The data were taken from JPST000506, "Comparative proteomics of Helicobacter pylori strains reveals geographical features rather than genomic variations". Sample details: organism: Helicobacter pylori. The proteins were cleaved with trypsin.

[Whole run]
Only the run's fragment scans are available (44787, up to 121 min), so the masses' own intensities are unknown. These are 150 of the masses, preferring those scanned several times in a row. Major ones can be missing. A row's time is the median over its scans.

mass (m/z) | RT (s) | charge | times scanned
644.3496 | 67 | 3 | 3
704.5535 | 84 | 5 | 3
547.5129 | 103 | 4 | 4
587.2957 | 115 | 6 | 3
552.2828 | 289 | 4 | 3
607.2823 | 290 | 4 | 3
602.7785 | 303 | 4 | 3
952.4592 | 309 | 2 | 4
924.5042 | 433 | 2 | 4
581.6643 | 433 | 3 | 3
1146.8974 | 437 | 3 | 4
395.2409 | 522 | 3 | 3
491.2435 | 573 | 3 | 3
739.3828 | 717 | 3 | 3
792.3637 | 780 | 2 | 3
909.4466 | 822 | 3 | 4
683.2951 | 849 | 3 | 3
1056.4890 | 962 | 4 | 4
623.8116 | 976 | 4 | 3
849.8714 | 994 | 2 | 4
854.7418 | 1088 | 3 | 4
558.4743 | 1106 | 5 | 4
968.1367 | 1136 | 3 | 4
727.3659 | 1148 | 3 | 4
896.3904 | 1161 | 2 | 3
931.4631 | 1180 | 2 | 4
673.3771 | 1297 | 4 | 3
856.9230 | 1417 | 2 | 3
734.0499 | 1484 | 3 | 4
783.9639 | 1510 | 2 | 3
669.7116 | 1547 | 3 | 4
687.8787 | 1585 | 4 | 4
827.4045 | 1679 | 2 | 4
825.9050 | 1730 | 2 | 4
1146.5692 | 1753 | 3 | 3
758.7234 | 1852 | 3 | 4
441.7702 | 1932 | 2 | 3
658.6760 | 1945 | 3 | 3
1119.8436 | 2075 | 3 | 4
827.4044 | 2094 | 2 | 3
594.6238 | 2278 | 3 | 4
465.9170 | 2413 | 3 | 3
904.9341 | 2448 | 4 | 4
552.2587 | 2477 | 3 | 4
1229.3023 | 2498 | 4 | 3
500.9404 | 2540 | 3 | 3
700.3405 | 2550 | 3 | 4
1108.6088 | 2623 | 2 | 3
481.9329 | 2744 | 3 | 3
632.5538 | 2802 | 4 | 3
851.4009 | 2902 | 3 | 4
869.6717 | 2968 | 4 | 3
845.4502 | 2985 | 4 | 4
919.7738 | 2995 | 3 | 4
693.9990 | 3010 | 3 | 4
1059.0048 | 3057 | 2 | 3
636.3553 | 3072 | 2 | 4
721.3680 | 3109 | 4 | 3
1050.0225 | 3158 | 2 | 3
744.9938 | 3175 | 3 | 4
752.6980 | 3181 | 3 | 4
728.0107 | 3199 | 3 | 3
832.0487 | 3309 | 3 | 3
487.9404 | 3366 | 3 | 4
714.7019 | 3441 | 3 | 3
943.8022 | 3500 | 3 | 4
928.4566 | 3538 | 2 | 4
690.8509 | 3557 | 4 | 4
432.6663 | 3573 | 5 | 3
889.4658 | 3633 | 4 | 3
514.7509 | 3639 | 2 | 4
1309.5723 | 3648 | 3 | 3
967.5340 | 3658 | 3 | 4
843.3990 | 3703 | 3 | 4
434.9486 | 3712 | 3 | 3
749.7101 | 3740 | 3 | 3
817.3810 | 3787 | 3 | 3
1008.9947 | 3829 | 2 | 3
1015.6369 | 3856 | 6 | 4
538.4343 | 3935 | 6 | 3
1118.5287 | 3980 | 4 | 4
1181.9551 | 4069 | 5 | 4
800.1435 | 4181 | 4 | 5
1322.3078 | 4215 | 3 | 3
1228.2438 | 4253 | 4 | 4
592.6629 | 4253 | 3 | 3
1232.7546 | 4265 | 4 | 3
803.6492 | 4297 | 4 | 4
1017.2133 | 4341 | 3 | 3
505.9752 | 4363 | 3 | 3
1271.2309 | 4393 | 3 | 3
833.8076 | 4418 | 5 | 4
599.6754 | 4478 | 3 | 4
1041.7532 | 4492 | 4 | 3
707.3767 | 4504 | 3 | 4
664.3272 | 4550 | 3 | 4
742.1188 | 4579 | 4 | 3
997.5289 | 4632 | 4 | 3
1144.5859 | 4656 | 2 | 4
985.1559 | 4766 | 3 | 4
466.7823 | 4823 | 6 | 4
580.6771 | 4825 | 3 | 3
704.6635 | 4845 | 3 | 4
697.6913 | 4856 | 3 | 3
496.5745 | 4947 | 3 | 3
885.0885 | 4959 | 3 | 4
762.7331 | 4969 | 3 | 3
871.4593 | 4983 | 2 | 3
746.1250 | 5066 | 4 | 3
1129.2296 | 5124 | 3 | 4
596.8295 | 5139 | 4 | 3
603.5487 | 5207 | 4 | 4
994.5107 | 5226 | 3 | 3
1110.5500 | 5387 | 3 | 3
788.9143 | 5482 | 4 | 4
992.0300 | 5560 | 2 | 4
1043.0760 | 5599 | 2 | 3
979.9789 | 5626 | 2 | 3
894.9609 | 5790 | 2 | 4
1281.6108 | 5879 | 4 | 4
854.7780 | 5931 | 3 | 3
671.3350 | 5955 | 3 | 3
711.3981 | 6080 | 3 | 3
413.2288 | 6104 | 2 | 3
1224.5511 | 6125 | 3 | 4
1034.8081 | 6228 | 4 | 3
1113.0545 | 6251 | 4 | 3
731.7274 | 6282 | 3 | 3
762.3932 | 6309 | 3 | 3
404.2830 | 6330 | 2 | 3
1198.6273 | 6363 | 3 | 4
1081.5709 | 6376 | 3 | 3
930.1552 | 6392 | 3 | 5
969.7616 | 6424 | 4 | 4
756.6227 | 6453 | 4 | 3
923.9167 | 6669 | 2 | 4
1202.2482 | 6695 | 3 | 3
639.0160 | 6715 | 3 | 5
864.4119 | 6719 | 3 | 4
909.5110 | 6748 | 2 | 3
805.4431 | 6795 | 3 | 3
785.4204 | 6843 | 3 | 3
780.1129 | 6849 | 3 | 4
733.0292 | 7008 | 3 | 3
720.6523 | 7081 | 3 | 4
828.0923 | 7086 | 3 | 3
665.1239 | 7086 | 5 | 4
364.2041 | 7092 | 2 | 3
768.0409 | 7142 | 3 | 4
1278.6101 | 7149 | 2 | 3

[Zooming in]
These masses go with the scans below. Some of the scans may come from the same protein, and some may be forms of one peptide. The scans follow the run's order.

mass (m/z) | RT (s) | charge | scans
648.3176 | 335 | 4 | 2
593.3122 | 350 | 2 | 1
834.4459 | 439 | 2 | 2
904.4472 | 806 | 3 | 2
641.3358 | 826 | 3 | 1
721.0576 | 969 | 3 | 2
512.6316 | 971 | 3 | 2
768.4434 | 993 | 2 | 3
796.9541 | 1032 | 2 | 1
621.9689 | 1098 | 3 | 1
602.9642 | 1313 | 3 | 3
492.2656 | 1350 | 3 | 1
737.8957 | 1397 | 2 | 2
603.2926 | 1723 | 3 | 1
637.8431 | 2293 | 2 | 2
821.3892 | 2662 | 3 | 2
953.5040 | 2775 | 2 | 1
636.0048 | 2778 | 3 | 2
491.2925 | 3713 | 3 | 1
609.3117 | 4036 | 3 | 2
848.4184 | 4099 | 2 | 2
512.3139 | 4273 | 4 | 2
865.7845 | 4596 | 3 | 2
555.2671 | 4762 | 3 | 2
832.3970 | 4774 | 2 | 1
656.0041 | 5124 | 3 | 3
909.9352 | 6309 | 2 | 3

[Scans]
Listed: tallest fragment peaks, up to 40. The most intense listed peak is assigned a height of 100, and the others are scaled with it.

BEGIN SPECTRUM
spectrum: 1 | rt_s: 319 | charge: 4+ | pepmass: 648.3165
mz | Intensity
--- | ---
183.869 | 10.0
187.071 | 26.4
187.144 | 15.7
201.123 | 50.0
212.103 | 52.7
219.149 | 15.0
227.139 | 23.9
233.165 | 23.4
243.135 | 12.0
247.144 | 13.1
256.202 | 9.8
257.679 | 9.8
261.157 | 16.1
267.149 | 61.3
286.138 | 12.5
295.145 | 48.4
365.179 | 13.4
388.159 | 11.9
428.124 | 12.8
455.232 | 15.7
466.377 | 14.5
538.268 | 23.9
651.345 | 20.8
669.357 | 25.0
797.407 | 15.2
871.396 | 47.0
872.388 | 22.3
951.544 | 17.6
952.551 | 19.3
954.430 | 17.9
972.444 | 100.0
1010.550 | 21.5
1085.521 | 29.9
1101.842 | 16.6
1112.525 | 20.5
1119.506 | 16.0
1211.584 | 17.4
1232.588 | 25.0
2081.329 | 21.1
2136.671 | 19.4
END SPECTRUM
Fragment matches:
* 871.396 = y(8)
* 972.444 = y(9) +T
* 1085.521 = y(10) +L
* 1232.588 = y(11) +F
* 455.232 = b(3) +KYY
* 669.357 = b(5) +TL
* 797.407 = b(6) +Q
* 1112.525 = b(9) +GEE
* 1211.584 = b(10) +V
* 954.430 = y(9)-H2O
* 538.268 = b(4)-H2O
* 651.345 = b(5)-H2O
Proposed peptide: KYYTLQGEEVFFLTGTDEHGQK
Estimated probability: 90%
Protein: Methionine--tRNA ligase (metG, P56127)

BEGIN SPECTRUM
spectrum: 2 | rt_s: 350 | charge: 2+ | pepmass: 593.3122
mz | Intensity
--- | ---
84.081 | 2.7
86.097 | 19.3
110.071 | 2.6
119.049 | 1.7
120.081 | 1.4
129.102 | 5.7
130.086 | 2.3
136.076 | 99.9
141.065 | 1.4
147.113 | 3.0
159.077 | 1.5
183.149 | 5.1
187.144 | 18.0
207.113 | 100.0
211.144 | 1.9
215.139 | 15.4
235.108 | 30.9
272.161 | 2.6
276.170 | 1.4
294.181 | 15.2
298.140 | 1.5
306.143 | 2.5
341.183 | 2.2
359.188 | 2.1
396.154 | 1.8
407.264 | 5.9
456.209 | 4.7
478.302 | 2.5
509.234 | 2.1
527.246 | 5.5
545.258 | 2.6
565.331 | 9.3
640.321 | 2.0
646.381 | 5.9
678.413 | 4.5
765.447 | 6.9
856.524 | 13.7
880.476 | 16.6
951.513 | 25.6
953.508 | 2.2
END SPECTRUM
Fragment matches:
* 147.113 = y(1) +K
* 294.181 = y(2) +F
* 407.264 = y(3) +I
* 478.302 = y(4) +A
* 565.331 = y(5) +S
* 678.413 = y(6) +I
* 765.447 = y(7) +S
* 880.476 = y(8) +D
* 951.513 = y(9) +A
* 235.108 = b(2) +AY
* 306.143 = b(3) +A
* 129.102 = y(1)-H2O
* 130.086 = y(1)-NH3
* 276.170 = y(2)-H2O
* 207.113 = a(2)
* 141.065 = internal SA-H2O
* 159.077 = internal SA
* 272.161 = internal ISA
* 84.081 = Imm-K-NH3
* 86.097 = Imm-L/I
* 120.081 = Imm-F
* 136.076 = Imm-Y
Proposed peptide: AYADSISAIFK
Estimated probability: 99%
Protein: a variant or close relative of Methionine--tRNA ligase (metG, P56127)

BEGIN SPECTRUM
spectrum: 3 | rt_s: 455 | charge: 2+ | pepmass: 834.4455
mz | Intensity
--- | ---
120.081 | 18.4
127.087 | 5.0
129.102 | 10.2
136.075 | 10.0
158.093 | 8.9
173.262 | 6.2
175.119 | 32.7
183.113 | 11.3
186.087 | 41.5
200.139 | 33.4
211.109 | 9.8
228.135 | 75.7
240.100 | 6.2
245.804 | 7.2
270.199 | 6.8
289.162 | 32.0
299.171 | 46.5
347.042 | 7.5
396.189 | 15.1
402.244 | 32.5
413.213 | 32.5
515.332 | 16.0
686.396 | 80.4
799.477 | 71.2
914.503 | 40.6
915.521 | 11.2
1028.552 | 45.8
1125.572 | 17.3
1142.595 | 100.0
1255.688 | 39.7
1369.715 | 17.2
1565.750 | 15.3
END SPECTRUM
Fragment matches:
* 175.119 = y(1) +R
* 289.162 = y(2) +N
* 402.244 = y(3) +L
* 515.332 = y(4) +L
* 686.396 = y(6) +GN
* 799.477 = y(7) +L
* 914.503 = y(8) +D
* 1028.552 = y(9) +N
* 1142.595 = y(10) +N
* 1255.688 = y(11) +L
* 1369.715 = y(12) +N
* 228.135 = b(2) +IN
* 299.171 = b(3) +A
* 413.213 = b(4) +N
* 158.093 = y(1)-NH3
* 1125.572 = y(10)-NH3
* 211.109 = b(2)-NH3
* 396.189 = b(4)-NH3
* 200.139 = a(2)
* 186.087 = internal NA
Proposed peptide: INANLNNDLGNLLNR
Estimated probability: 99%
Protein: Methionine--tRNA ligase (metG, P56127)

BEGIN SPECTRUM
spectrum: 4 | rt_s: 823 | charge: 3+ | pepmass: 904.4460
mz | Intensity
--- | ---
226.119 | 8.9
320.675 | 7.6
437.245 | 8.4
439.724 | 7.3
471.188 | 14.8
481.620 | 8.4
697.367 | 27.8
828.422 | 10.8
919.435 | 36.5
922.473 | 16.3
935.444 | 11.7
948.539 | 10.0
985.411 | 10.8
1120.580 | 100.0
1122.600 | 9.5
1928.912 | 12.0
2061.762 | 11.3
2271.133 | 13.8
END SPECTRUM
Fragment matches: no ion series assigned
Proposed peptide: none found

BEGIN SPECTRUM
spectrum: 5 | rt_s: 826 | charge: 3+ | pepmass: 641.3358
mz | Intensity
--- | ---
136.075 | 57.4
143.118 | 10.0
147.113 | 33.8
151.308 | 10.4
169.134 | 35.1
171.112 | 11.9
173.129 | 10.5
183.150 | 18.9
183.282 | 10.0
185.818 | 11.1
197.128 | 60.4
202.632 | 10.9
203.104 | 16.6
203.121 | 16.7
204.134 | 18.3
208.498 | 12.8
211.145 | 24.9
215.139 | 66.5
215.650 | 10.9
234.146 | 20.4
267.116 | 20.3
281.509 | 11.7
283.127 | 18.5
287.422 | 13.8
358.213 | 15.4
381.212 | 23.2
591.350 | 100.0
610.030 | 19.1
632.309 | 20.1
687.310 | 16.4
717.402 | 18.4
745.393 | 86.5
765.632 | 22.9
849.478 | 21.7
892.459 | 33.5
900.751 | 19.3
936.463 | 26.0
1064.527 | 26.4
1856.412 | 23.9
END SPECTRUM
Fragment matches:
* 147.113 = y(1) +K
* 234.146 = y(2) +S
* 381.212 = y(3) +F
* 591.350 = y(5) +PL
* 936.463 = y(8) +DTE
* 1064.527 = y(9) +Q
* 632.309 = b(5)
* 745.393 = b(6) +I
* 717.402 = a(6)
* 358.213 = internal PLF
Proposed peptide: KLQDM[Oxidation]ILQDTEPLFSK
Estimated probability: 99%
Protein: Methionine--tRNA ligase (metG, P56127)

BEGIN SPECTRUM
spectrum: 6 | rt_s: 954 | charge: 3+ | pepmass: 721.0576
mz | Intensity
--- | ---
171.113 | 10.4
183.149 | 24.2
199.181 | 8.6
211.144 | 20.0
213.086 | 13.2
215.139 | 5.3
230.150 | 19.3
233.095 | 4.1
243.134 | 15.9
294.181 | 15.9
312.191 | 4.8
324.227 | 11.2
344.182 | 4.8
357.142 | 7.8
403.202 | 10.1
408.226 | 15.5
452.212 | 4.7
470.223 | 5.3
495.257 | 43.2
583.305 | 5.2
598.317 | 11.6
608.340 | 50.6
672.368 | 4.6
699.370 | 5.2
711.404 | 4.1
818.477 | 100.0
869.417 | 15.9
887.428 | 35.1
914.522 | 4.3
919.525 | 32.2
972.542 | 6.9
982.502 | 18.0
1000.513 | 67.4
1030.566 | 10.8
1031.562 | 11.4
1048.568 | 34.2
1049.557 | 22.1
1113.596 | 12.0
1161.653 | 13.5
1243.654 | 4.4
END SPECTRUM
Fragment matches:
* 294.181 = y(2) +FK
* 408.226 = y(3) +N
* 495.257 = y(4) +S
* 608.340 = y(5) +I
* 818.477 = y(7) +PI
* 919.525 = y(8) +T
* 1048.568 = y(9) +E
* 1161.653 = y(10) +I
* 171.113 = b(2) +GL
* 403.202 = b(4) +MT
* 887.428 = b(9)
* 1000.513 = b(10) +I
* 1113.596 = b(11) +I
* 1030.566 = y(9)-H2O
* 869.417 = b(9)-H2O
* 982.502 = b(10)-H2O
* 183.149 = internal PI-CO
* 211.144 = internal PI
* 213.086 = internal PD
* 215.139 = internal IE-CO
* 230.150 = internal TK
* 233.095 = internal MT
* 243.134 = internal IE
* 312.191 = internal TPI
* 324.227 = internal PII
* 344.182 = internal IET
* 357.142 = internal PDGS
* 470.223 = internal PDGSI
* 583.305 = internal PDGSII
* 672.368 = internal PIISNF
* 1031.562 = y(9)-H2O isotope
Proposed peptide: GLMTKPDGSIIETPIISNFK
Estimated probability: 99%
Protein: Bifunctional DNA-directed RNA polymerase subunit beta-beta' (rpoBC, O25806)

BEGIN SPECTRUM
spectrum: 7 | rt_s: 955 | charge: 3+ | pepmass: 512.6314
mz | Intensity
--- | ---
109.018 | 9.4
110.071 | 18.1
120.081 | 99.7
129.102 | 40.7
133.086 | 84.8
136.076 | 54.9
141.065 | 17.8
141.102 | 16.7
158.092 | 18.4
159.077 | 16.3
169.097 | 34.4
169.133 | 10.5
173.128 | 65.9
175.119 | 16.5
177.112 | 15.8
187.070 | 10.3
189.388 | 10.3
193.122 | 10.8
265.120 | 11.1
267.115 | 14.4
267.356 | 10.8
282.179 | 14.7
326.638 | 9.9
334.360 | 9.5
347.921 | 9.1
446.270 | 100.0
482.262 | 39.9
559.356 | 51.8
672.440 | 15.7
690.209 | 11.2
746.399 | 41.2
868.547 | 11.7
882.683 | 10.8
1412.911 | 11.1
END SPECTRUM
Fragment matches:
* 175.119 = y(1) +R
* 446.270 = y(4) +GIT
* 559.356 = y(5) +L
* 672.440 = y(6) +L
* 868.547 = y(8) +PV
* 187.070 = b(2) +GE
* 158.092 = y(1)-NH3
* 159.077 = a(2)
* 282.179 = internal PAI
* 482.262 = internal PAIAE
Proposed peptide: GEPAIAEPVLLGITR
Estimated probability: 90%
Protein: Bifunctional DNA-directed RNA polymerase subunit beta-beta' (rpoBC, O25806)

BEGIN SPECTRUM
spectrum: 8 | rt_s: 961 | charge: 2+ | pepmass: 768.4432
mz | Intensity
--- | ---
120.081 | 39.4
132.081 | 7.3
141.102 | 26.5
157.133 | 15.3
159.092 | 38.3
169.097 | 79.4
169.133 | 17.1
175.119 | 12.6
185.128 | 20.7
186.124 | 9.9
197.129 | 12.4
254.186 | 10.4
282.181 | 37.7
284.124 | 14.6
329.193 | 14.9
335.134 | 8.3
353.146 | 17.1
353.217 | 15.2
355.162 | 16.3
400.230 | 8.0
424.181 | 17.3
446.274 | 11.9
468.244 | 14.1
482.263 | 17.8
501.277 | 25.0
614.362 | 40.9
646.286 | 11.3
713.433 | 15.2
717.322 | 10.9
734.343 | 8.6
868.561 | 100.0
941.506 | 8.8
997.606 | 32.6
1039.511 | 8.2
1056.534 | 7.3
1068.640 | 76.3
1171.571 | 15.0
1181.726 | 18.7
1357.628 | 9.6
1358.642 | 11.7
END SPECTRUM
The same neutral mass as scan 7, in a different charge state and at about the same time. The peaks in common include scan 7's y(1), y(4) and y(8).
Fragment matches:
* 175.119 = y(1) +R
* 446.274 = y(4) +GIT
* 868.561 = y(8)
* 997.606 = y(9) +E
* 1068.640 = y(10) +A
* 1181.726 = y(11) +I
* 284.124 = b(3) +GEP
* 355.162 = b(4) +A
* 468.244 = b(5) +I
* 282.181 = internal PAI
* 353.217 = internal PAIA
* 482.263 = internal PAIAE
Proposed peptide: GEPAIAEPVLLGITR
Estimated probability: 99%
Protein: Bifunctional DNA-directed RNA polymerase subunit beta-beta' (rpoBC, O25806)

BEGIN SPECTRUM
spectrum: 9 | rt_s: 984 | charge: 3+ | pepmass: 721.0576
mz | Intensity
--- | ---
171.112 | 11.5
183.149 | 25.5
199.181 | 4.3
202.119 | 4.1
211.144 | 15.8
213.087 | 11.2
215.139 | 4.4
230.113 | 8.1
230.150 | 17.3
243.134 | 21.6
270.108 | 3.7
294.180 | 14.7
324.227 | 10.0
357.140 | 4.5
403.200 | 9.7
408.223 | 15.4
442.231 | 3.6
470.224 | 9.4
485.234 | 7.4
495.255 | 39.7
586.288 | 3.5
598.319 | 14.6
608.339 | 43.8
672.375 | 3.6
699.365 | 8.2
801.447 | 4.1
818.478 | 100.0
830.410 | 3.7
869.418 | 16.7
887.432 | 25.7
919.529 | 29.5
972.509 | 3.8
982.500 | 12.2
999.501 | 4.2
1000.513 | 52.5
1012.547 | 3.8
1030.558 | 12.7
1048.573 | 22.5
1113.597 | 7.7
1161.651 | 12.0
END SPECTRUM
The same precursor as scan 6. Shared peaks include that scan's y(2), y(3), y(4), y(5), y(7), y(8), y(9) and y(10).
Fragment matches:
* 294.180 = y(2) +FK
* 408.223 = y(3) +N
* 495.255 = y(4) +S
* 608.339 = y(5) +I
* 818.478 = y(7) +PI
* 919.529 = y(8) +T
* 1048.573 = y(9) +E
* 1161.651 = y(10) +I
* 171.112 = b(2) +GL
* 403.200 = b(4) +MT
* 887.432 = b(9)
* 1000.513 = b(10) +I
* 1113.597 = b(11) +I
* 801.447 = y(7)-NH3
* 1030.558 = y(9)-H2O
* 672.375 = y(12)-H2O++
* 869.418 = b(9)-H2O
* 982.500 = b(10)-H2O
* 183.149 = internal PI-CO
* 211.144 = internal PI
* 213.087 = internal PD
* 215.139 = internal IE-CO
* 230.150 = internal TK
* 243.134 = internal IE
* 270.108 = internal PDG
* 324.227 = internal PII
* 357.140 = internal PDGS
* 442.231 = internal TKPD
* 470.224 = internal PDGSI
Proposed peptide: GLMTKPDGSIIETPIISNFK
Estimated probability: 99%
Protein: Bifunctional DNA-directed RNA polymerase subunit beta-beta' (rpoBC, O25806)

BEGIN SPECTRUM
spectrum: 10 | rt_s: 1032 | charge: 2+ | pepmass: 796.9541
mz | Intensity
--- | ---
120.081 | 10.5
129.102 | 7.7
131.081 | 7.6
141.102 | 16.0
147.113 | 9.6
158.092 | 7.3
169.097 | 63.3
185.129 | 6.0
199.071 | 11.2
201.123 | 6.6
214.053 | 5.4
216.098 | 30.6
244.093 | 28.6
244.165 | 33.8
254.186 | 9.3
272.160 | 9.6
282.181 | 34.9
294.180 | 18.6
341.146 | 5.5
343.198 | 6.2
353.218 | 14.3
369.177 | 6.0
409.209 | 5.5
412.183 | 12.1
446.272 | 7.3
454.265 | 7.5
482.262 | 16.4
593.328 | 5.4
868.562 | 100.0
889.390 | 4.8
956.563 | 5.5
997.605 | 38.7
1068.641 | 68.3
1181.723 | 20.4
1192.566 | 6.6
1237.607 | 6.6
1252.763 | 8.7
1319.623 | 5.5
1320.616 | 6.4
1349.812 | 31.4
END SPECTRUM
Against scan 7, the neutral mass is about 57.02 Da heavier. Recurring here: scan 7's y(4) and y(8). Shifted by that mass: that scan's b(2) to 244.093.
Fragment matches:
* 446.272 = y(4)
* 868.562 = y(8)
* 997.605 = y(9) +E
* 1068.641 = y(10) +A
* 1181.723 = y(11) +I
* 1252.763 = y(12) +A
* 1349.812 = y(13) +P
* 244.093 = b(2) +[Carbamidomethyl]-GE
* 341.146 = b(3) +P
* 412.183 = b(4) +A
* 158.092 = y(1)-NH3
* 216.098 = a(2)
* 141.102 = internal PA-CO
* 169.097 = internal PA
* 185.129 = internal AI
* 272.160 = internal GIT
* 282.181 = internal PAI
* 353.218 = internal PAIA
* 482.262 = internal PAIAE
Proposed peptide: [Carbamidomethyl]-GEPAIAEPVLLGITR
Estimated probability: 65%
Runners-up: GE[Carbamidomethyl]PAIAEPVLLGITR, probability 5%
Protein: Bifunctional DNA-directed RNA polymerase subunit beta-beta' (rpoBC, O25806), if the peptide is right

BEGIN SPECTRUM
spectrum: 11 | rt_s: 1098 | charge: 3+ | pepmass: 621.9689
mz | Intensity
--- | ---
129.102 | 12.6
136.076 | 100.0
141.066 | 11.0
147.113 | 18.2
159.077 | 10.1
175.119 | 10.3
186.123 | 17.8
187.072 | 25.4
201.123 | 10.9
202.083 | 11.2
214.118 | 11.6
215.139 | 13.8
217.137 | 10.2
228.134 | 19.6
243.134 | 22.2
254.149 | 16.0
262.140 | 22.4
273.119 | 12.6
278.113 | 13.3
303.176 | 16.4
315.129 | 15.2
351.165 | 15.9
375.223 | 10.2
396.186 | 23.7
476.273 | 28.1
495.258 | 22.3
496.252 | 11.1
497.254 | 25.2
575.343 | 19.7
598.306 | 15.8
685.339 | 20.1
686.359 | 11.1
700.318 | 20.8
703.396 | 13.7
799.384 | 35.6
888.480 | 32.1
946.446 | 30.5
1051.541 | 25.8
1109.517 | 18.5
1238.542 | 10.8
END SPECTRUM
Fragment matches:
* 175.119 = y(1) +R
* 303.176 = y(3) +GA
* 497.254 = y(4) +H[Carbamidomethyl]
* 598.306 = y(5) +T
* 685.339 = y(6) +S
* 799.384 = y(7) +N
* 946.446 = y(8) +F
* 1109.517 = y(9) +Y
* 1238.542 = y(10) +E
* 187.072 = b(2) +EG
* 396.186 = b(4)-H2O
* 495.258 = b(5)-H2O
* 159.077 = a(2)
* 186.123 = internal NV-CO
* 202.083 = internal NS
* 214.118 = internal NV
* 215.139 = internal LE-CO
* 228.134 = internal LN
* 243.134 = internal LE
* 136.076 = Imm-Y
Proposed peptide: EGLNVLEYFNSTH[Carbamidomethyl]GAR
Estimated probability: 75%
Protein: Bifunctional DNA-directed RNA polymerase subunit beta-beta' (rpoBC, O25806), if the peptide is right

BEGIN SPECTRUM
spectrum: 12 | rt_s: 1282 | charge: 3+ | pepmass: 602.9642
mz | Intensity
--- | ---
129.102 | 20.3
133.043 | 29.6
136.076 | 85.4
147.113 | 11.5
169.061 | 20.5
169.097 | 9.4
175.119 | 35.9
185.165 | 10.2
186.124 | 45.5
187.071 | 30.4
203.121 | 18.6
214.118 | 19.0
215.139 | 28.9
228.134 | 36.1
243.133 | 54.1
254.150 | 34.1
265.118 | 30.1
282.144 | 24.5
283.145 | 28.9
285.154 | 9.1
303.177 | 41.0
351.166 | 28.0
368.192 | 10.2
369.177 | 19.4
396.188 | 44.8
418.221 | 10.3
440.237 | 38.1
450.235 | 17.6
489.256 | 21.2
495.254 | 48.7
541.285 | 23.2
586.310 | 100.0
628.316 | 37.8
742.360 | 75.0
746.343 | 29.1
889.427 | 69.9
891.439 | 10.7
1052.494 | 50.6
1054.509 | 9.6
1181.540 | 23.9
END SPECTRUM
Fragment matches:
* 175.119 = y(1) +R
* 303.177 = y(3) +GA
* 440.237 = y(4) +H
* 541.285 = y(5) +T
* 628.316 = y(6) +S
* 742.360 = y(7) +N
* 889.427 = y(8) +F
* 1052.494 = y(9) +Y
* 1181.540 = y(10) +E
* 187.071 = b(2) +EG
* 169.061 = b(2)-H2O
* 282.144 = b(3)-H2O
* 396.188 = b(4)-H2O
* 495.254 = b(5)-H2O
* 186.124 = internal NV-CO
* 214.118 = internal NV
* 215.139 = internal LE-CO
* 228.134 = internal LN
* 243.133 = internal LE
* 285.154 = internal GLN
* 136.076 = Imm-Y
Proposed peptide: EGLNVLEYFNSTHGAR
Estimated probability: 99%
Protein: Bifunctional DNA-directed RNA polymerase subunit beta-beta' (rpoBC, O25806)

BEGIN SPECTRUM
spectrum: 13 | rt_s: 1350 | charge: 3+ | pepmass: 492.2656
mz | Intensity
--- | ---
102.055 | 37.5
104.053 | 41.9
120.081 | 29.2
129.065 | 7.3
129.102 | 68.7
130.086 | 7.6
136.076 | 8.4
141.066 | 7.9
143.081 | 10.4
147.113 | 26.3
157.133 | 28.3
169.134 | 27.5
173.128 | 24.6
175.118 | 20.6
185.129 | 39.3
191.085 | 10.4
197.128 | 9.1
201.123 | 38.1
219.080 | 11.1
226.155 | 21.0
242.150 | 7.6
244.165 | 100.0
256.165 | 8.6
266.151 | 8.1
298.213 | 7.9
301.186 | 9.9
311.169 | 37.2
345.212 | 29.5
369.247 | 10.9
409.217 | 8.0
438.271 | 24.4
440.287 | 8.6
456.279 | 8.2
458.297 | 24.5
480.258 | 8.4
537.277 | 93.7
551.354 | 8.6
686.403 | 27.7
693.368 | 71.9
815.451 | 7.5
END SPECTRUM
Fragment matches:
* 147.113 = y(1) +K
* 244.165 = y(2) +P
* 345.212 = y(3) +T
* 458.297 = y(4) +I
* 686.403 = y(6) +DI
* 815.451 = y(7) +E
* 129.065 = b(2) +AG
* 242.150 = b(3) +I
* 129.102 = y(1)-H2O
* 130.086 = y(1)-NH3
* 226.155 = y(2)-H2O
* 440.287 = y(4)-H2O
* 693.368 = y(13)-H2O++
* 311.169 = b(4)-H2O
* 173.128 = internal IS-CO
* 191.085 = internal SM-CO
* 201.123 = internal IS
* 219.080 = internal SM
* 102.055 = Imm-E
* 104.053 = Imm-M
Proposed peptide: AGISISMEDIITPK
Estimated probability: 99%
Protein: Bifunctional DNA-directed RNA polymerase subunit beta-beta' (rpoBC, O25806)

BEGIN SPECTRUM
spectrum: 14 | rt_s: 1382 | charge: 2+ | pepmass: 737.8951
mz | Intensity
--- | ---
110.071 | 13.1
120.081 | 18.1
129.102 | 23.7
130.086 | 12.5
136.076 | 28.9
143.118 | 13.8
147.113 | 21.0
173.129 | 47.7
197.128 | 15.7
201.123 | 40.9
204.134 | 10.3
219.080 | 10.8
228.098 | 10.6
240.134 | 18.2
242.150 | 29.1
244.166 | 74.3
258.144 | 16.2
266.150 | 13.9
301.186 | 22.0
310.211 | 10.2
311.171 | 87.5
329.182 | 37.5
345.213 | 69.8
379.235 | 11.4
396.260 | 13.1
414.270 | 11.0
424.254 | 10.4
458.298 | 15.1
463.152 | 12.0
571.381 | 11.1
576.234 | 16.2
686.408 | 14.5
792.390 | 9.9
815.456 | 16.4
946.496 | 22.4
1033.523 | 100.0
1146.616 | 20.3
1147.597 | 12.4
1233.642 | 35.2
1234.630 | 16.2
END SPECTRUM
The same neutral mass as scan 13, at another charge. Shared peaks include that scan's b(3), y(1), y(2), y(3), y(4), y(6) and y(7).
Fragment matches:
* 147.113 = y(1) +K
* 244.166 = y(2) +P
* 345.213 = y(3) +T
* 458.298 = y(4) +I
* 571.381 = y(5) +I
* 686.408 = y(6) +D
* 815.456 = y(7) +E
* 946.496 = y(8) +M
* 1033.523 = y(9) +S
* 1146.616 = y(10) +I
* 1233.642 = y(11) +S
* 242.150 = b(3) +AGI
* 329.182 = b(4) +S
* 129.102 = y(1)-H2O
* 130.086 = y(1)-NH3
* 311.171 = b(4)-H2O
* 424.254 = b(5)-H2O
* 301.186 = a(4)
* 173.129 = internal IS-CO
* 201.123 = internal IS
* 219.080 = internal SM
* 240.134 = internal GIS-H2O
* 258.144 = internal GIS
* 463.152 = internal SMED
Proposed peptide: AGISISMEDIITPK
Estimated probability: 99%
Protein: Bifunctional DNA-directed RNA polymerase subunit beta-beta' (rpoBC, O25806)

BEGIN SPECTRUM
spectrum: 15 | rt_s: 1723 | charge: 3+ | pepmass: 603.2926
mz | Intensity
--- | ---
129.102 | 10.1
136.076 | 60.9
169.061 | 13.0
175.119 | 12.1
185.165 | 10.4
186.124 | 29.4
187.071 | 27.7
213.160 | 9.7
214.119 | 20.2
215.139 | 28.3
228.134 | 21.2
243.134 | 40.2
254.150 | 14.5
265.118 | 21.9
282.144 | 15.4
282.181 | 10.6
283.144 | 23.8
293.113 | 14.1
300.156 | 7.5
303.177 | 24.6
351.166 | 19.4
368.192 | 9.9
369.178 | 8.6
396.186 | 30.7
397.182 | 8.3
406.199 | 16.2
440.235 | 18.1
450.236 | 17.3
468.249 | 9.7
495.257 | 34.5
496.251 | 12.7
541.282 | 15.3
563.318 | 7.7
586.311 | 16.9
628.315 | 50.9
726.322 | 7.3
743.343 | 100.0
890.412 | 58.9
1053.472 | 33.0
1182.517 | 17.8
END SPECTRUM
Relative to scan 12, the neutral mass is about 0.99 Da heavier. The peaks in common include scan 12's b(2), y(1), y(3), y(4), y(5) and y(6). Shifted by that mass: that scan's y(7) to 743.343, y(8) to 890.412, y(9) to 1053.472, y(10) to 1182.517.
Fragment matches:
* 175.119 = y(1) +R
* 303.177 = y(3) +GA
* 440.235 = y(4) +H
* 541.282 = y(5) +T
* 628.315 = y(6) +S
* 743.343 = y(7) +N[Deamidated]
* 890.412 = y(8) +F
* 1053.472 = y(9) +Y
* 1182.517 = y(10) +E
* 187.071 = b(2) +EG
* 300.156 = b(3) +L
* 726.322 = y(7)-NH3
* 169.061 = b(2)-H2O
* 282.144 = b(3)-H2O
* 396.186 = b(4)-H2O
* 495.257 = b(5)-H2O
* 185.165 = internal VL-CO
* 186.124 = internal NV-CO
* 213.160 = internal VL
* 214.119 = internal NV
* 215.139 = internal LE-CO
* 228.134 = internal LN
* 243.134 = internal LE
* 265.118 = internal EY-CO
* 293.113 = internal EY
* 406.199 = internal LEY
* 136.076 = Imm-Y
Proposed peptide: EGLNVLEYFN[Deamidated]STHGAR
Estimated probability: 99%
Protein: Bifunctional DNA-directed RNA polymerase subunit beta-beta' (rpoBC, O25806)

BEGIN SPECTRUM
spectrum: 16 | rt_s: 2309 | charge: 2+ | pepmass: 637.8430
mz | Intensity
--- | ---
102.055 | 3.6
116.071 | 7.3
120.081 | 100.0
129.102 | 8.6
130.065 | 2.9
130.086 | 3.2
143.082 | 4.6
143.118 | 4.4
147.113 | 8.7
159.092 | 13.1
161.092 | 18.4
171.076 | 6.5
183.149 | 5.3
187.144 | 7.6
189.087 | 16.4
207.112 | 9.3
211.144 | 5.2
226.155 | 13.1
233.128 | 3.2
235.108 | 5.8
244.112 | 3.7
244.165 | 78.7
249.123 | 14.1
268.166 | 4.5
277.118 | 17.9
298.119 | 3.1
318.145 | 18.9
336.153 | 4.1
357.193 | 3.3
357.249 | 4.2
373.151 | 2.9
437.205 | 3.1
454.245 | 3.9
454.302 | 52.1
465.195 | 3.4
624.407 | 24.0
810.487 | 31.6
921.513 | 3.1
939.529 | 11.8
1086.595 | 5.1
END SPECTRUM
Fragment matches:
* 147.113 = y(1) +K
* 244.165 = y(2) +P
* 357.249 = y(3) +L
* 454.302 = y(4) +P
* 624.407 = y(6) +GI
* 810.487 = y(7) +W
* 939.529 = y(8) +E
* 1086.595 = y(9) +F
* 189.087 = b(2) +TS
* 336.153 = b(3) +F
* 465.195 = b(4) +E
* 129.102 = y(1)-H2O
* 130.086 = y(1)-NH3
* 226.155 = y(2)-H2O
* 921.513 = y(8)-H2O
* 171.076 = b(2)-H2O
* 318.145 = b(3)-H2O
* 161.092 = a(2)
* 437.205 = a(4)
* 183.149 = internal IP-CO
* 207.112 = internal SF-CO
* 211.144 = internal IP
* 235.108 = internal SF
* 249.123 = internal FE-CO
* 268.166 = internal GIP
* 277.118 = internal FE
* 357.193 = internal WGI
* 373.151 = internal EWG
* 454.245 = internal WGIP
* 102.055 = Imm-E
* 120.081 = Imm-F
* 159.092 = Imm-W
Proposed peptide: TSFEWGIPLPK
Estimated probability: 99%
Protein: Methionine--tRNA ligase (metG, P56127)

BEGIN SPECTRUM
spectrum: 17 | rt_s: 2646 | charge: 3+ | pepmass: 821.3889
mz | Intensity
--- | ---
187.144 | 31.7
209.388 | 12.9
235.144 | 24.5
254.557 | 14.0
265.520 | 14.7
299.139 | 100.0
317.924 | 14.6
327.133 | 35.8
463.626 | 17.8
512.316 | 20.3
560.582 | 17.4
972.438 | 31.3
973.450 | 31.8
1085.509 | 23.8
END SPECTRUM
Compared with scan 1, the neutral mass is about 128.09 Da lighter. Shared peaks include that scan's y(9) and y(10). Shifted by that mass: scan 1's b(3) to 327.133 (b(2) here).
Fragment matches:
* 972.438 = y(9)
* 1085.509 = y(10) +L
* 327.133 = b(2) +YY
* 299.139 = a(2)
Proposed peptide: YYTLQGEEVFFLTGTDEHGQK
Estimated probability: 60%
Protein: Methionine--tRNA ligase (metG, P56127), if the peptide is right

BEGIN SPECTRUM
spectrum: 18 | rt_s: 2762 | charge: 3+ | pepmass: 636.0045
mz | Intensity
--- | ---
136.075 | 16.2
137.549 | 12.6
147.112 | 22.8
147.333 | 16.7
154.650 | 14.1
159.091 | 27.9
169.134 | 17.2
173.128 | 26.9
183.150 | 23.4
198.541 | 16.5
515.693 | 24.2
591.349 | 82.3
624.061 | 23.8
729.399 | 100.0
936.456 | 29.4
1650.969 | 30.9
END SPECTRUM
Compared with scan 5, this peptide measures about 15.99 Da lighter. Recurring here: that scan's y(1), y(5) and y(8). Shifted by that mass: scan 5's b(6) to 729.399.
Fragment matches:
* 147.112 = y(1) +K
* 591.349 = y(5)
* 936.456 = y(8) +DTE
* 729.399 = b(6)
Proposed peptide: KLQDMILQDTEPLFSK
Estimated probability: 90%
Protein: Methionine--tRNA ligase (metG, P56127)

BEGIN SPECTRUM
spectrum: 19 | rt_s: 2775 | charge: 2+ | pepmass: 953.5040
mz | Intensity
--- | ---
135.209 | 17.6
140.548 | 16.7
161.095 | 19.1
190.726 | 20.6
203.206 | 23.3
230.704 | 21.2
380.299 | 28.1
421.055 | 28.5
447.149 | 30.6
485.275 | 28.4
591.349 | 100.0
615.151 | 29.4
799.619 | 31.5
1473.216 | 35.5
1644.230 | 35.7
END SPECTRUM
Fragment matches:
* 591.349 = y(5)
* 485.275 = b(4)
Proposed peptide: KLQDMILQDTEPLFSK
Estimated probability: 60%
Protein: Methionine--tRNA ligase (metG, P56127), if the peptide is right

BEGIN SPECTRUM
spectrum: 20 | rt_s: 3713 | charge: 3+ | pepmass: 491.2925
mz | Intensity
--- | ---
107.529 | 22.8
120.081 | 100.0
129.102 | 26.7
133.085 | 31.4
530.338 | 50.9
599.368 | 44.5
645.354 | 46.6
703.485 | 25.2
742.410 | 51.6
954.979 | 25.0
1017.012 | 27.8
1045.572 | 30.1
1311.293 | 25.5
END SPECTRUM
Fragment matches:
* 645.354 = y(5)
* 742.410 = y(6) +P
* 530.338 = b(4)
* 599.368 = b(5)-H2O
* 120.081 = Imm-F
Proposed peptide: RIFISLPDLLER
Estimated probability: 90%
Protein: Cell division protein FstH (CV728_05950, A0A518YG46)

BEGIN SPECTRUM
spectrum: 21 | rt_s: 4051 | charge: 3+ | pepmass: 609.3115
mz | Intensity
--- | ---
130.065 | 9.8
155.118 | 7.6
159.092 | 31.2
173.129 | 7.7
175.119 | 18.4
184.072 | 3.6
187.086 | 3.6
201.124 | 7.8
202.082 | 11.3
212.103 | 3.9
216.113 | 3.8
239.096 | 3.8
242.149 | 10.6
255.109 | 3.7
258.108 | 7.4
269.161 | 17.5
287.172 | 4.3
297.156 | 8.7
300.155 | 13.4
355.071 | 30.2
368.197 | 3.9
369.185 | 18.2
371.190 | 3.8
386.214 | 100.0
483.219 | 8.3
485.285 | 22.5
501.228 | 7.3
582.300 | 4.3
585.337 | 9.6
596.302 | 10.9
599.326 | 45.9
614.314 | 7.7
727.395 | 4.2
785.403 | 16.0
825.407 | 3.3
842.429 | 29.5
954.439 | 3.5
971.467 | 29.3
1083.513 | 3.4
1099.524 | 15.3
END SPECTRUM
Fragment matches:
* 175.119 = y(1) +R
* 386.214 = y(3) +PN
* 485.285 = y(4) +V
* 599.326 = y(5) +N
* 785.403 = y(6) +W
* 842.429 = y(7) +G
* 971.467 = y(8) +E
* 1099.524 = y(9) +Q
* 202.082 = b(3) +GGS
* 501.228 = b(6) +IAD
* 614.314 = b(7) +I
* 727.395 = b(8) +I
* 369.185 = y(3)-NH3
* 582.300 = y(5)-NH3
* 825.407 = y(7)-NH3
* 954.439 = y(8)-NH3
* 184.072 = b(3)-H2O
* 297.156 = b(4)-H2O
* 368.197 = b(5)-H2O
* 483.219 = b(6)-H2O
* 596.302 = b(7)-H2O
* 173.129 = internal SI-CO
* 201.124 = internal SI
* 212.103 = internal PN
* 242.149 = internal IQ
* 258.108 = internal QE
* 300.155 = internal IAD
* 371.190 = internal IQE
* 159.092 = Imm-W
Proposed peptide: GGSIADIIQEGWNVPNR
Estimated probability: 99%
Protein: Bifunctional DNA-directed RNA polymerase subunit beta-beta' (rpoBC, O25806)

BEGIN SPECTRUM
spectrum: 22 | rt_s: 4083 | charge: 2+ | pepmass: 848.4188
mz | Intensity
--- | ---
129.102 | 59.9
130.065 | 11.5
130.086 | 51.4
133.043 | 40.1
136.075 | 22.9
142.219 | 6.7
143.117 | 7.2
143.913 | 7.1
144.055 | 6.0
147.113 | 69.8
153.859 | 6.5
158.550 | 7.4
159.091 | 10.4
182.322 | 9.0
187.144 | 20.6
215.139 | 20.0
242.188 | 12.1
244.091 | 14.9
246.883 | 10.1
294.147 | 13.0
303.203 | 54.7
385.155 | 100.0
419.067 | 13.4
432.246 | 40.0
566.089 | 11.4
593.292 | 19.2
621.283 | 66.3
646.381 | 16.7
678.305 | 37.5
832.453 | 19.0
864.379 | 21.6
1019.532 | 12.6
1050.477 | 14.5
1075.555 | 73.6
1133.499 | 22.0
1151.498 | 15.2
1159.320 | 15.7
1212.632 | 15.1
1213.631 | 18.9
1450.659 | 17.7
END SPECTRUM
Fragment matches:
* 147.113 = y(1) +K
* 303.203 = y(3) +GV
* 432.246 = y(4) +E
* 646.381 = y(6) +TI
* 832.453 = y(7) +W
* 1075.555 = y(9) +GW
* 1212.632 = y(10) +H
* 385.155 = b(3) +[Gln->pyro-Glu]-QLC[Carbamidomethyl]
* 621.283 = b(5) +VH
* 678.305 = b(6) +G
* 864.379 = b(7) +W
* 1050.477 = b(8) +W
* 1151.498 = b(9) +T
* 1450.659 = b(12) +IEG
* 129.102 = y(1)-H2O
* 130.086 = y(1)-NH3
* 1133.499 = b(9)-H2O
* 593.292 = a(5)
* 187.144 = internal TI-CO
* 215.139 = internal TI
* 133.043 = Imm-C(cam)
* 159.091 = Imm-W
* 1213.631 = y(10) isotope
Proposed peptide: [Gln->pyro-Glu]-QLC[Carbamidomethyl]VHGWWTIEGVK
Estimated probability: 99%
Protein: Methionine--tRNA ligase (metG, P56127)

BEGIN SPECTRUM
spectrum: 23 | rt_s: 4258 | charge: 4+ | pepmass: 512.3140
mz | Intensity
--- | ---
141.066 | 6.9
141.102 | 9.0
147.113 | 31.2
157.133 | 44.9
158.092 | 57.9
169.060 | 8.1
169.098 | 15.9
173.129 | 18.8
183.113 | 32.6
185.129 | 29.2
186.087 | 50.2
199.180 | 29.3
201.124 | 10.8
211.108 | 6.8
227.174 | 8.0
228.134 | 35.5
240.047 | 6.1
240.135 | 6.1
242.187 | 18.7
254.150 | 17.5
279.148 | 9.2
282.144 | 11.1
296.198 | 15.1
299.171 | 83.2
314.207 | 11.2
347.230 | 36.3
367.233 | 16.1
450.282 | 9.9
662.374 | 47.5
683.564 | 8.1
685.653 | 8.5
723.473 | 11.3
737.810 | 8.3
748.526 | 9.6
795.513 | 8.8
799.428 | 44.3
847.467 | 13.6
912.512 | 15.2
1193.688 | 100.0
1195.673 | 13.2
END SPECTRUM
Fragment matches:
* 147.113 = y(1) +K
* 347.230 = y(3) +SL
* 662.374 = y(6) +SLD
* 799.428 = y(7) +H
* 912.512 = y(8) +L
* 1193.688 = y(11) +PAL
* 228.134 = b(2) +IN
* 299.171 = b(3) +A
* 242.187 = y(2)-H2O
* 211.108 = b(2)-NH3
* 282.144 = b(3)-NH3
* 141.102 = internal PA-CO
* 157.133 = internal AL-CO
* 158.092 = internal NA-CO
* 169.098 = internal PA
* 173.129 = internal LS-CO
* 183.113 = internal LS-H2O
* 185.129 = internal AL
* 186.087 = internal NA
* 199.180 = internal LL-CO
* 201.124 = internal LS
* 227.174 = internal LL
* 296.198 = internal LLS-H2O
* 314.207 = internal LLS
Proposed peptide: INALLSLKPALLHSLDSLK
Estimated probability: 90%
Protein: Pyridoxal phosphate homeostasis protein (EGM89_06895, A0AB74KKA4) (or a close relative)

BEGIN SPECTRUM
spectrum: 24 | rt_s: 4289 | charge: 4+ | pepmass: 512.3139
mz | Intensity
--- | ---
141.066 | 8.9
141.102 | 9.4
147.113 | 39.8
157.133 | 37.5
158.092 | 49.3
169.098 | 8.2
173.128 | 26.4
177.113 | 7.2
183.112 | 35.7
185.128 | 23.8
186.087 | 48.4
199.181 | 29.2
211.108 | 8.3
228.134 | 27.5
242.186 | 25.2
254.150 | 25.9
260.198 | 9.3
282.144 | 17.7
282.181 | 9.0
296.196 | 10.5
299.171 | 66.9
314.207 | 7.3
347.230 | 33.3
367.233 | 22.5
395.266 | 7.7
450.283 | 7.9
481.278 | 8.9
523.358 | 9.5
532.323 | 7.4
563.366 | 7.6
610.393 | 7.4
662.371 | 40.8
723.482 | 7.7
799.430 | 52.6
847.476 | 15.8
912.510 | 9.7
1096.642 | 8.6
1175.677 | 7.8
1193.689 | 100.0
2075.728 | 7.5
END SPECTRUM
Same precursor as scan 23. Shared peaks include scan 23's b(2), b(3), y(1), y(3), y(6), y(7), y(8) and y(11).
Fragment matches:
* 147.113 = y(1) +K
* 260.198 = y(2) +L
* 347.230 = y(3) +S
* 662.371 = y(6) +SLD
* 799.430 = y(7) +H
* 912.510 = y(8) +L
* 1096.642 = y(10) +AL
* 1193.689 = y(11) +P
* 228.134 = b(2) +IN
* 299.171 = b(3) +A
* 242.186 = y(2)-H2O
* 1175.677 = y(11)-H2O
* 211.108 = b(2)-NH3
* 282.144 = b(3)-NH3
* 141.102 = internal PA-CO
* 157.133 = internal AL-CO
* 158.092 = internal NA-CO
* 169.098 = internal PA
* 185.128 = internal AL
* 186.087 = internal NA
* 282.181 = internal PAL
* 296.196 = internal LLS-H2O
* 314.207 = internal LLS
* 395.266 = internal PALL
* 532.323 = internal PALLH
Proposed peptide: INALLSLKPALLHSLDSLK
Estimated probability: 99%
Protein: Pyridoxal phosphate homeostasis protein (EGM89_06895, A0AB74KKA4) (or a close relative)

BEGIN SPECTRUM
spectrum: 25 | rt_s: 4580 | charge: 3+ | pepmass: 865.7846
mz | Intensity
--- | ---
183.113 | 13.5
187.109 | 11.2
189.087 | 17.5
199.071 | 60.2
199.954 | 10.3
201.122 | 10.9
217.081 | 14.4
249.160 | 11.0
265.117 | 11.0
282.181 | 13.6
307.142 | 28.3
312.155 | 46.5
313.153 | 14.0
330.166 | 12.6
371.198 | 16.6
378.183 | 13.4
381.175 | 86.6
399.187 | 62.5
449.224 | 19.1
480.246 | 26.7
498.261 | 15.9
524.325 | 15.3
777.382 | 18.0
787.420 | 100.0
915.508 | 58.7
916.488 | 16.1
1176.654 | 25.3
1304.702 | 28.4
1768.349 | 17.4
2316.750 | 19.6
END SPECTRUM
Fragment matches:
* 307.142 = y(2) +C[Carbamidomethyl]K
* 378.183 = y(3) +A
* 449.224 = y(4) +A
* 787.420 = y(7) +PQI
* 915.508 = y(8) +K
* 1304.702 = y(11) +EFL
* 217.081 = b(2) +ES
* 330.166 = b(3) +L
* 199.071 = b(2)-H2O
* 312.155 = b(3)-H2O
* 399.187 = b(4)-H2O
* 498.261 = b(5)-H2O
* 189.087 = a(2)
* 183.113 = internal SL-H2O
* 187.109 = internal SV
* 201.122 = internal SL
Proposed peptide: ESLSVLYEEQLEFLKPQIAAC[Carbamidomethyl]K
Estimated probability: 90%
Protein: Cell division protein FstH (CV728_05950, A0A518YG46)

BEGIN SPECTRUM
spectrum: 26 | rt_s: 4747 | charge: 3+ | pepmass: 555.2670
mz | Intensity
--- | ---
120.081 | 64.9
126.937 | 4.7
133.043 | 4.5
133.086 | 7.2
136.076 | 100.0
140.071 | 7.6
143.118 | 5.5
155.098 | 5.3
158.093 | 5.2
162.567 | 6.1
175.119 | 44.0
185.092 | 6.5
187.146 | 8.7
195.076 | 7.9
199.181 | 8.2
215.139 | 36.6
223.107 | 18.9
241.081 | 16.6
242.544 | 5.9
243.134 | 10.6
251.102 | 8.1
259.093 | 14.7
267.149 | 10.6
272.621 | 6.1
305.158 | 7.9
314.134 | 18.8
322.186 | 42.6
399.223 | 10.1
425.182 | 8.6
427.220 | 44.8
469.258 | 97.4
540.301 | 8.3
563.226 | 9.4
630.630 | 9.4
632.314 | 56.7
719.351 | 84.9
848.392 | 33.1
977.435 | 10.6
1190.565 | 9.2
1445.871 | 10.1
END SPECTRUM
Fragment matches:
* 175.119 = y(1) +R
* 322.186 = y(2) +F
* 469.258 = y(3) +F
* 632.314 = y(4) +Y
* 719.351 = y(5) +S
* 848.392 = y(6) +E
* 977.435 = y(7) +E
* 158.093 = y(1)-NH3
* 305.158 = y(2)-NH3
* 314.134 = b(3)-H2O
* 427.220 = b(4)-H2O
* 540.301 = b(5)-H2O
* 187.146 = internal TL-CO
* 215.139 = internal TL
* 223.107 = internal SY-CO
* 241.081 = internal EE-H2O
* 243.134 = internal LE
* 251.102 = internal SY
* 259.093 = internal EE
* 120.081 = Imm-F
* 136.076 = Imm-Y
Proposed peptide: ETTLLEEESYFFR
Estimated probability: 99%
Protein: Methionine--tRNA ligase (metG, P56127)

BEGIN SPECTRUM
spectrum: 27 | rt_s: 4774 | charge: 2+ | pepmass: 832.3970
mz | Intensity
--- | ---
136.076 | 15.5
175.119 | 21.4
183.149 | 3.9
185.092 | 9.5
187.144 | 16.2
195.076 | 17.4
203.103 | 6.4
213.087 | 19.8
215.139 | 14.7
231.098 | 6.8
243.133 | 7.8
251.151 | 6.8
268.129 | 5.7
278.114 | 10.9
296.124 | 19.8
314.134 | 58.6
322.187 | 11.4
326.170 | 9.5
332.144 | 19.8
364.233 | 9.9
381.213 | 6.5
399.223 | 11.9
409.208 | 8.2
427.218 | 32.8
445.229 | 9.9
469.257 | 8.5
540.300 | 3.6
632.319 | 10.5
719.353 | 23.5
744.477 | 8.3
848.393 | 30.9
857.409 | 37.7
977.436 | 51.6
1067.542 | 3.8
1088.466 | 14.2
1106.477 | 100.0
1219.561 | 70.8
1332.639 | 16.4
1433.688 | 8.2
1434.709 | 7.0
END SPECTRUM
The same neutral mass as scan 26, at another charge and at about the same time. Recurring here: that scan's y(1), y(2), y(3), y(4), y(5), y(6) and y(7).
Fragment matches:
* 175.119 = y(1) +R
* 322.187 = y(2) +F
* 469.257 = y(3) +F
* 632.319 = y(4) +Y
* 719.353 = y(5) +S
* 848.393 = y(6) +E
* 977.436 = y(7) +E
* 1106.477 = y(8) +E
* 1219.561 = y(9) +L
* 1332.639 = y(10) +L
* 1433.688 = y(11) +T
* 231.098 = b(2) +ET
* 332.144 = b(3) +T
* 445.229 = b(4) +L
* 1088.466 = y(8)-H2O
* 213.087 = b(2)-H2O
* 314.134 = b(3)-H2O
* 427.218 = b(4)-H2O
* 540.300 = b(5)-H2O
* 203.103 = a(2)
* 187.144 = internal TL-CO
* 215.139 = internal TL
* 243.133 = internal LE
* 136.076 = Imm-Y
Proposed peptide: ETTLLEEESYFFR
Estimated probability: 99%
Protein: Methionine--tRNA ligase (metG, P56127)

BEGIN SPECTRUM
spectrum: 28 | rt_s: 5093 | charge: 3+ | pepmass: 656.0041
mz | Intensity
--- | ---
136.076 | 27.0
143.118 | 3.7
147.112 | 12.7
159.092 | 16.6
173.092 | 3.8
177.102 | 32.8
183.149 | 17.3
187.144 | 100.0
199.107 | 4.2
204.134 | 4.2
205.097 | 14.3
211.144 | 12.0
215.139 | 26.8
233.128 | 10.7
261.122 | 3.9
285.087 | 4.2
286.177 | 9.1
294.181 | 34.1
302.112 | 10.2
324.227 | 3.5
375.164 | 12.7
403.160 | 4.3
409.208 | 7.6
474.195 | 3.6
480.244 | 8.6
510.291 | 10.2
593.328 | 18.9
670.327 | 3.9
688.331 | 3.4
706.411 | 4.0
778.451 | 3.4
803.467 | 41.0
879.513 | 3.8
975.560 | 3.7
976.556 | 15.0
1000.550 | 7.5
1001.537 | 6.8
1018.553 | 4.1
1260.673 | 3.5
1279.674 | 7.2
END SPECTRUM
Fragment matches:
* 147.112 = y(1) +K
* 294.181 = y(2) +F
* 409.208 = y(3) +D
* 480.244 = y(4) +A
* 593.328 = y(5) +I
* 706.411 = y(6) +I
* 803.467 = y(7) +P
* 1018.553 = y(9) +NT
* 215.139 = b(2) +TI
* 286.177 = b(3) +A
* 688.331 = b(6) +TWD
* 1000.550 = y(9)-H2O
* 1001.537 = y(9)-NH3
* 1260.673 = y(11)-H2O
* 187.144 = a(2)
* 173.092 = internal AT
* 183.149 = internal PI-CO
* 199.107 = internal TP
* 211.144 = internal PI
* 233.128 = internal PY-CO
* 261.122 = internal PY
* 302.112 = internal WD
* 324.227 = internal PII
* 375.164 = internal PYN
* 403.160 = internal TWD
* 474.195 = internal ATWD
* 510.291 = internal PIIAD
* 136.076 = Imm-Y
* 159.092 = Imm-W
Proposed peptide: TIATWDPYNTPIIADFK
Estimated probability: 99%
Protein: Bifunctional DNA-directed RNA polymerase subunit beta-beta' (rpoBC, O25806)

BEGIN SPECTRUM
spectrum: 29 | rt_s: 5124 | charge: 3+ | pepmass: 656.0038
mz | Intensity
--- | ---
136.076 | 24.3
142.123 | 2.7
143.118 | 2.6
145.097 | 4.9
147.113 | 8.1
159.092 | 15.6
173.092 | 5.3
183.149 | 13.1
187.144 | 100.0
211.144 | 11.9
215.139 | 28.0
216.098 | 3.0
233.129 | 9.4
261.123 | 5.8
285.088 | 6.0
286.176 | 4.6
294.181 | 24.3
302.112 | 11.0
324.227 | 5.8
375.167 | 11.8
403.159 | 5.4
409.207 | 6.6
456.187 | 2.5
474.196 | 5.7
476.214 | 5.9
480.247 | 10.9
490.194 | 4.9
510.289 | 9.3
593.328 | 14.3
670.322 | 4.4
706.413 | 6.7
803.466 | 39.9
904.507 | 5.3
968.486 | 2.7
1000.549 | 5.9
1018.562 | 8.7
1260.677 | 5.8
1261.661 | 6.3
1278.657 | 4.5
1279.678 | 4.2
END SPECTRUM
Same precursor as scan 28. Shared peaks include scan 28's y(1), y(2), y(3), y(4), y(5), y(6), y(7) and y(9).
Fragment matches:
* 147.113 = y(1) +K
* 294.181 = y(2) +F
* 409.207 = y(3) +D
* 480.247 = y(4) +A
* 593.328 = y(5) +I
* 706.413 = y(6) +I
* 803.466 = y(7) +P
* 904.507 = y(8) +T
* 1018.562 = y(9) +N
* 215.139 = b(2) +TI
* 286.176 = b(3) +A
* 1000.549 = y(9)-H2O
* 670.322 = b(6)-H2O
* 187.144 = a(2)
* 145.097 = internal AT-CO
* 173.092 = internal AT
* 183.149 = internal PI-CO
* 211.144 = internal PI
* 216.098 = internal NT
* 233.129 = internal PY-CO
* 261.123 = internal PY
* 302.112 = internal WD
* 324.227 = internal PII
* 375.167 = internal PYN
* 403.159 = internal TWD
* 474.196 = internal ATWD
* 476.214 = internal PYNT
* 490.194 = internal DPYN
* 510.289 = internal PIIAD
* 136.076 = Imm-Y
* 159.092 = Imm-W
Proposed peptide: TIATWDPYNTPIIADFK
Estimated probability: 99%
Protein: Bifunctional DNA-directed RNA polymerase subunit beta-beta' (rpoBC, O25806)

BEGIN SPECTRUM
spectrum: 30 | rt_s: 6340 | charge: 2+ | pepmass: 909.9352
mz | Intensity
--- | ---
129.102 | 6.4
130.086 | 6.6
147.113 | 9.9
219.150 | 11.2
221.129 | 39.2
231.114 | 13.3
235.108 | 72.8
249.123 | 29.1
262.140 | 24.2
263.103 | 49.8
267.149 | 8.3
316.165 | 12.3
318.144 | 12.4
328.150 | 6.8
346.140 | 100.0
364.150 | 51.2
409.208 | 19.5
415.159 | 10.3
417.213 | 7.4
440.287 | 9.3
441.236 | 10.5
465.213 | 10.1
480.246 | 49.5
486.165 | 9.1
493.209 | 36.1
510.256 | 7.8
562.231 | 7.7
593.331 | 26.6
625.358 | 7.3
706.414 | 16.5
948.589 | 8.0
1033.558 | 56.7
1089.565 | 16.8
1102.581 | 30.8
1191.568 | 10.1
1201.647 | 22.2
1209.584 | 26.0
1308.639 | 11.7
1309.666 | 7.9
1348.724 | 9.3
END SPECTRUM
Fragment matches: no ion series assigned
Proposed peptide: no reliable match

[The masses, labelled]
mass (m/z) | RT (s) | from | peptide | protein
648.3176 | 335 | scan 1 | KYYTLQGEEVFFLTGTDEHGQK | metG
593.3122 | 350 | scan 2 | AYADSISAIFK | a variant or close relative of metG
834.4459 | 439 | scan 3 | INANLNNDLGNLLNR | metG
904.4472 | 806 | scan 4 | not assigned | -
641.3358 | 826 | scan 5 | KLQDM[Oxidation]ILQDTEPLFSK | metG
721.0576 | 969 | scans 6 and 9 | GLMTKPDGSIIETPIISNFK | rpoBC
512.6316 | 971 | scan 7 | GEPAIAEPVLLGITR | rpoBC
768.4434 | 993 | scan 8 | GEPAIAEPVLLGITR | rpoBC
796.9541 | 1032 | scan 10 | [Carbamidomethyl]-GEPAIAEPVLLGITR (uncertain) | rpoBC, if the peptide is right
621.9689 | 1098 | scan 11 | EGLNVLEYFNSTH[Carbamidomethyl]GAR (uncertain) | rpoBC, if the peptide is right
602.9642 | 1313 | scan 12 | EGLNVLEYFNSTHGAR | rpoBC
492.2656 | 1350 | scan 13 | AGISISMEDIITPK | rpoBC
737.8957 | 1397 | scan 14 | AGISISMEDIITPK | rpoBC
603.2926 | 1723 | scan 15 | EGLNVLEYFN[Deamidated]STHGAR | rpoBC
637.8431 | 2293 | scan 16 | TSFEWGIPLPK | metG
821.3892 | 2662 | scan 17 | YYTLQGEEVFFLTGTDEHGQK (uncertain) | metG, if the peptide is right
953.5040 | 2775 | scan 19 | KLQDMILQDTEPLFSK (uncertain) | metG, if the peptide is right
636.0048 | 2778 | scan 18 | KLQDMILQDTEPLFSK | metG
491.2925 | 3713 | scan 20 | RIFISLPDLLER | Cell division protein FstH (A0A518YG46)
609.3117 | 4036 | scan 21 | GGSIADIIQEGWNVPNR | rpoBC
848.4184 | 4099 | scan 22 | [Gln->pyro-Glu]-QLC[Carbamidomethyl]VHGWWTIEGVK | metG
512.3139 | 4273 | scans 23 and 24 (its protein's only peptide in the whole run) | INALLSLKPALLHSLDSLK | Pyridoxal phosphate homeostasis protein (A0AB74KKA4) (or a close relative) (rests on one peptide)
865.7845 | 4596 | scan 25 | ESLSVLYEEQLEFLKPQIAAC[Carbamidomethyl]K | Cell division protein FstH (A0A518YG46)
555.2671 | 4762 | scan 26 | ETTLLEEESYFFR | metG
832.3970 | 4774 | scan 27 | ETTLLEEESYFFR | metG
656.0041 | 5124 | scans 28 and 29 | TIATWDPYNTPIIADFK | rpoBC
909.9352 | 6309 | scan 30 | not assigned | -

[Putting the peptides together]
- Scans 1, 2, 3, 5, 16, 18, 22, 26 and 27: 7 peptides of Methionine--tRNA ligase (metG, P56127) or of its close relatives. Scans 17 and 19 may belong here too.
- Scans 6, 7, 8, 9, 12, 13, 14, 15, 21, 28 and 29: 6 peptides of Bifunctional DNA-directed RNA polymerase subunit beta-beta' (rpoBC, O25806). These scans cover residues 2011-2024, 2110-2145, 2422-2438, 2539-2555 and 2807-2821 of its 2890 residues. Scans 10 and 11 may belong here too.
- Scans 20 and 25: 2 peptides of Cell division protein FstH (CV728_05950, A0A518YG46). These scans cover residues 323-334 and 506-527 of its 550 residues.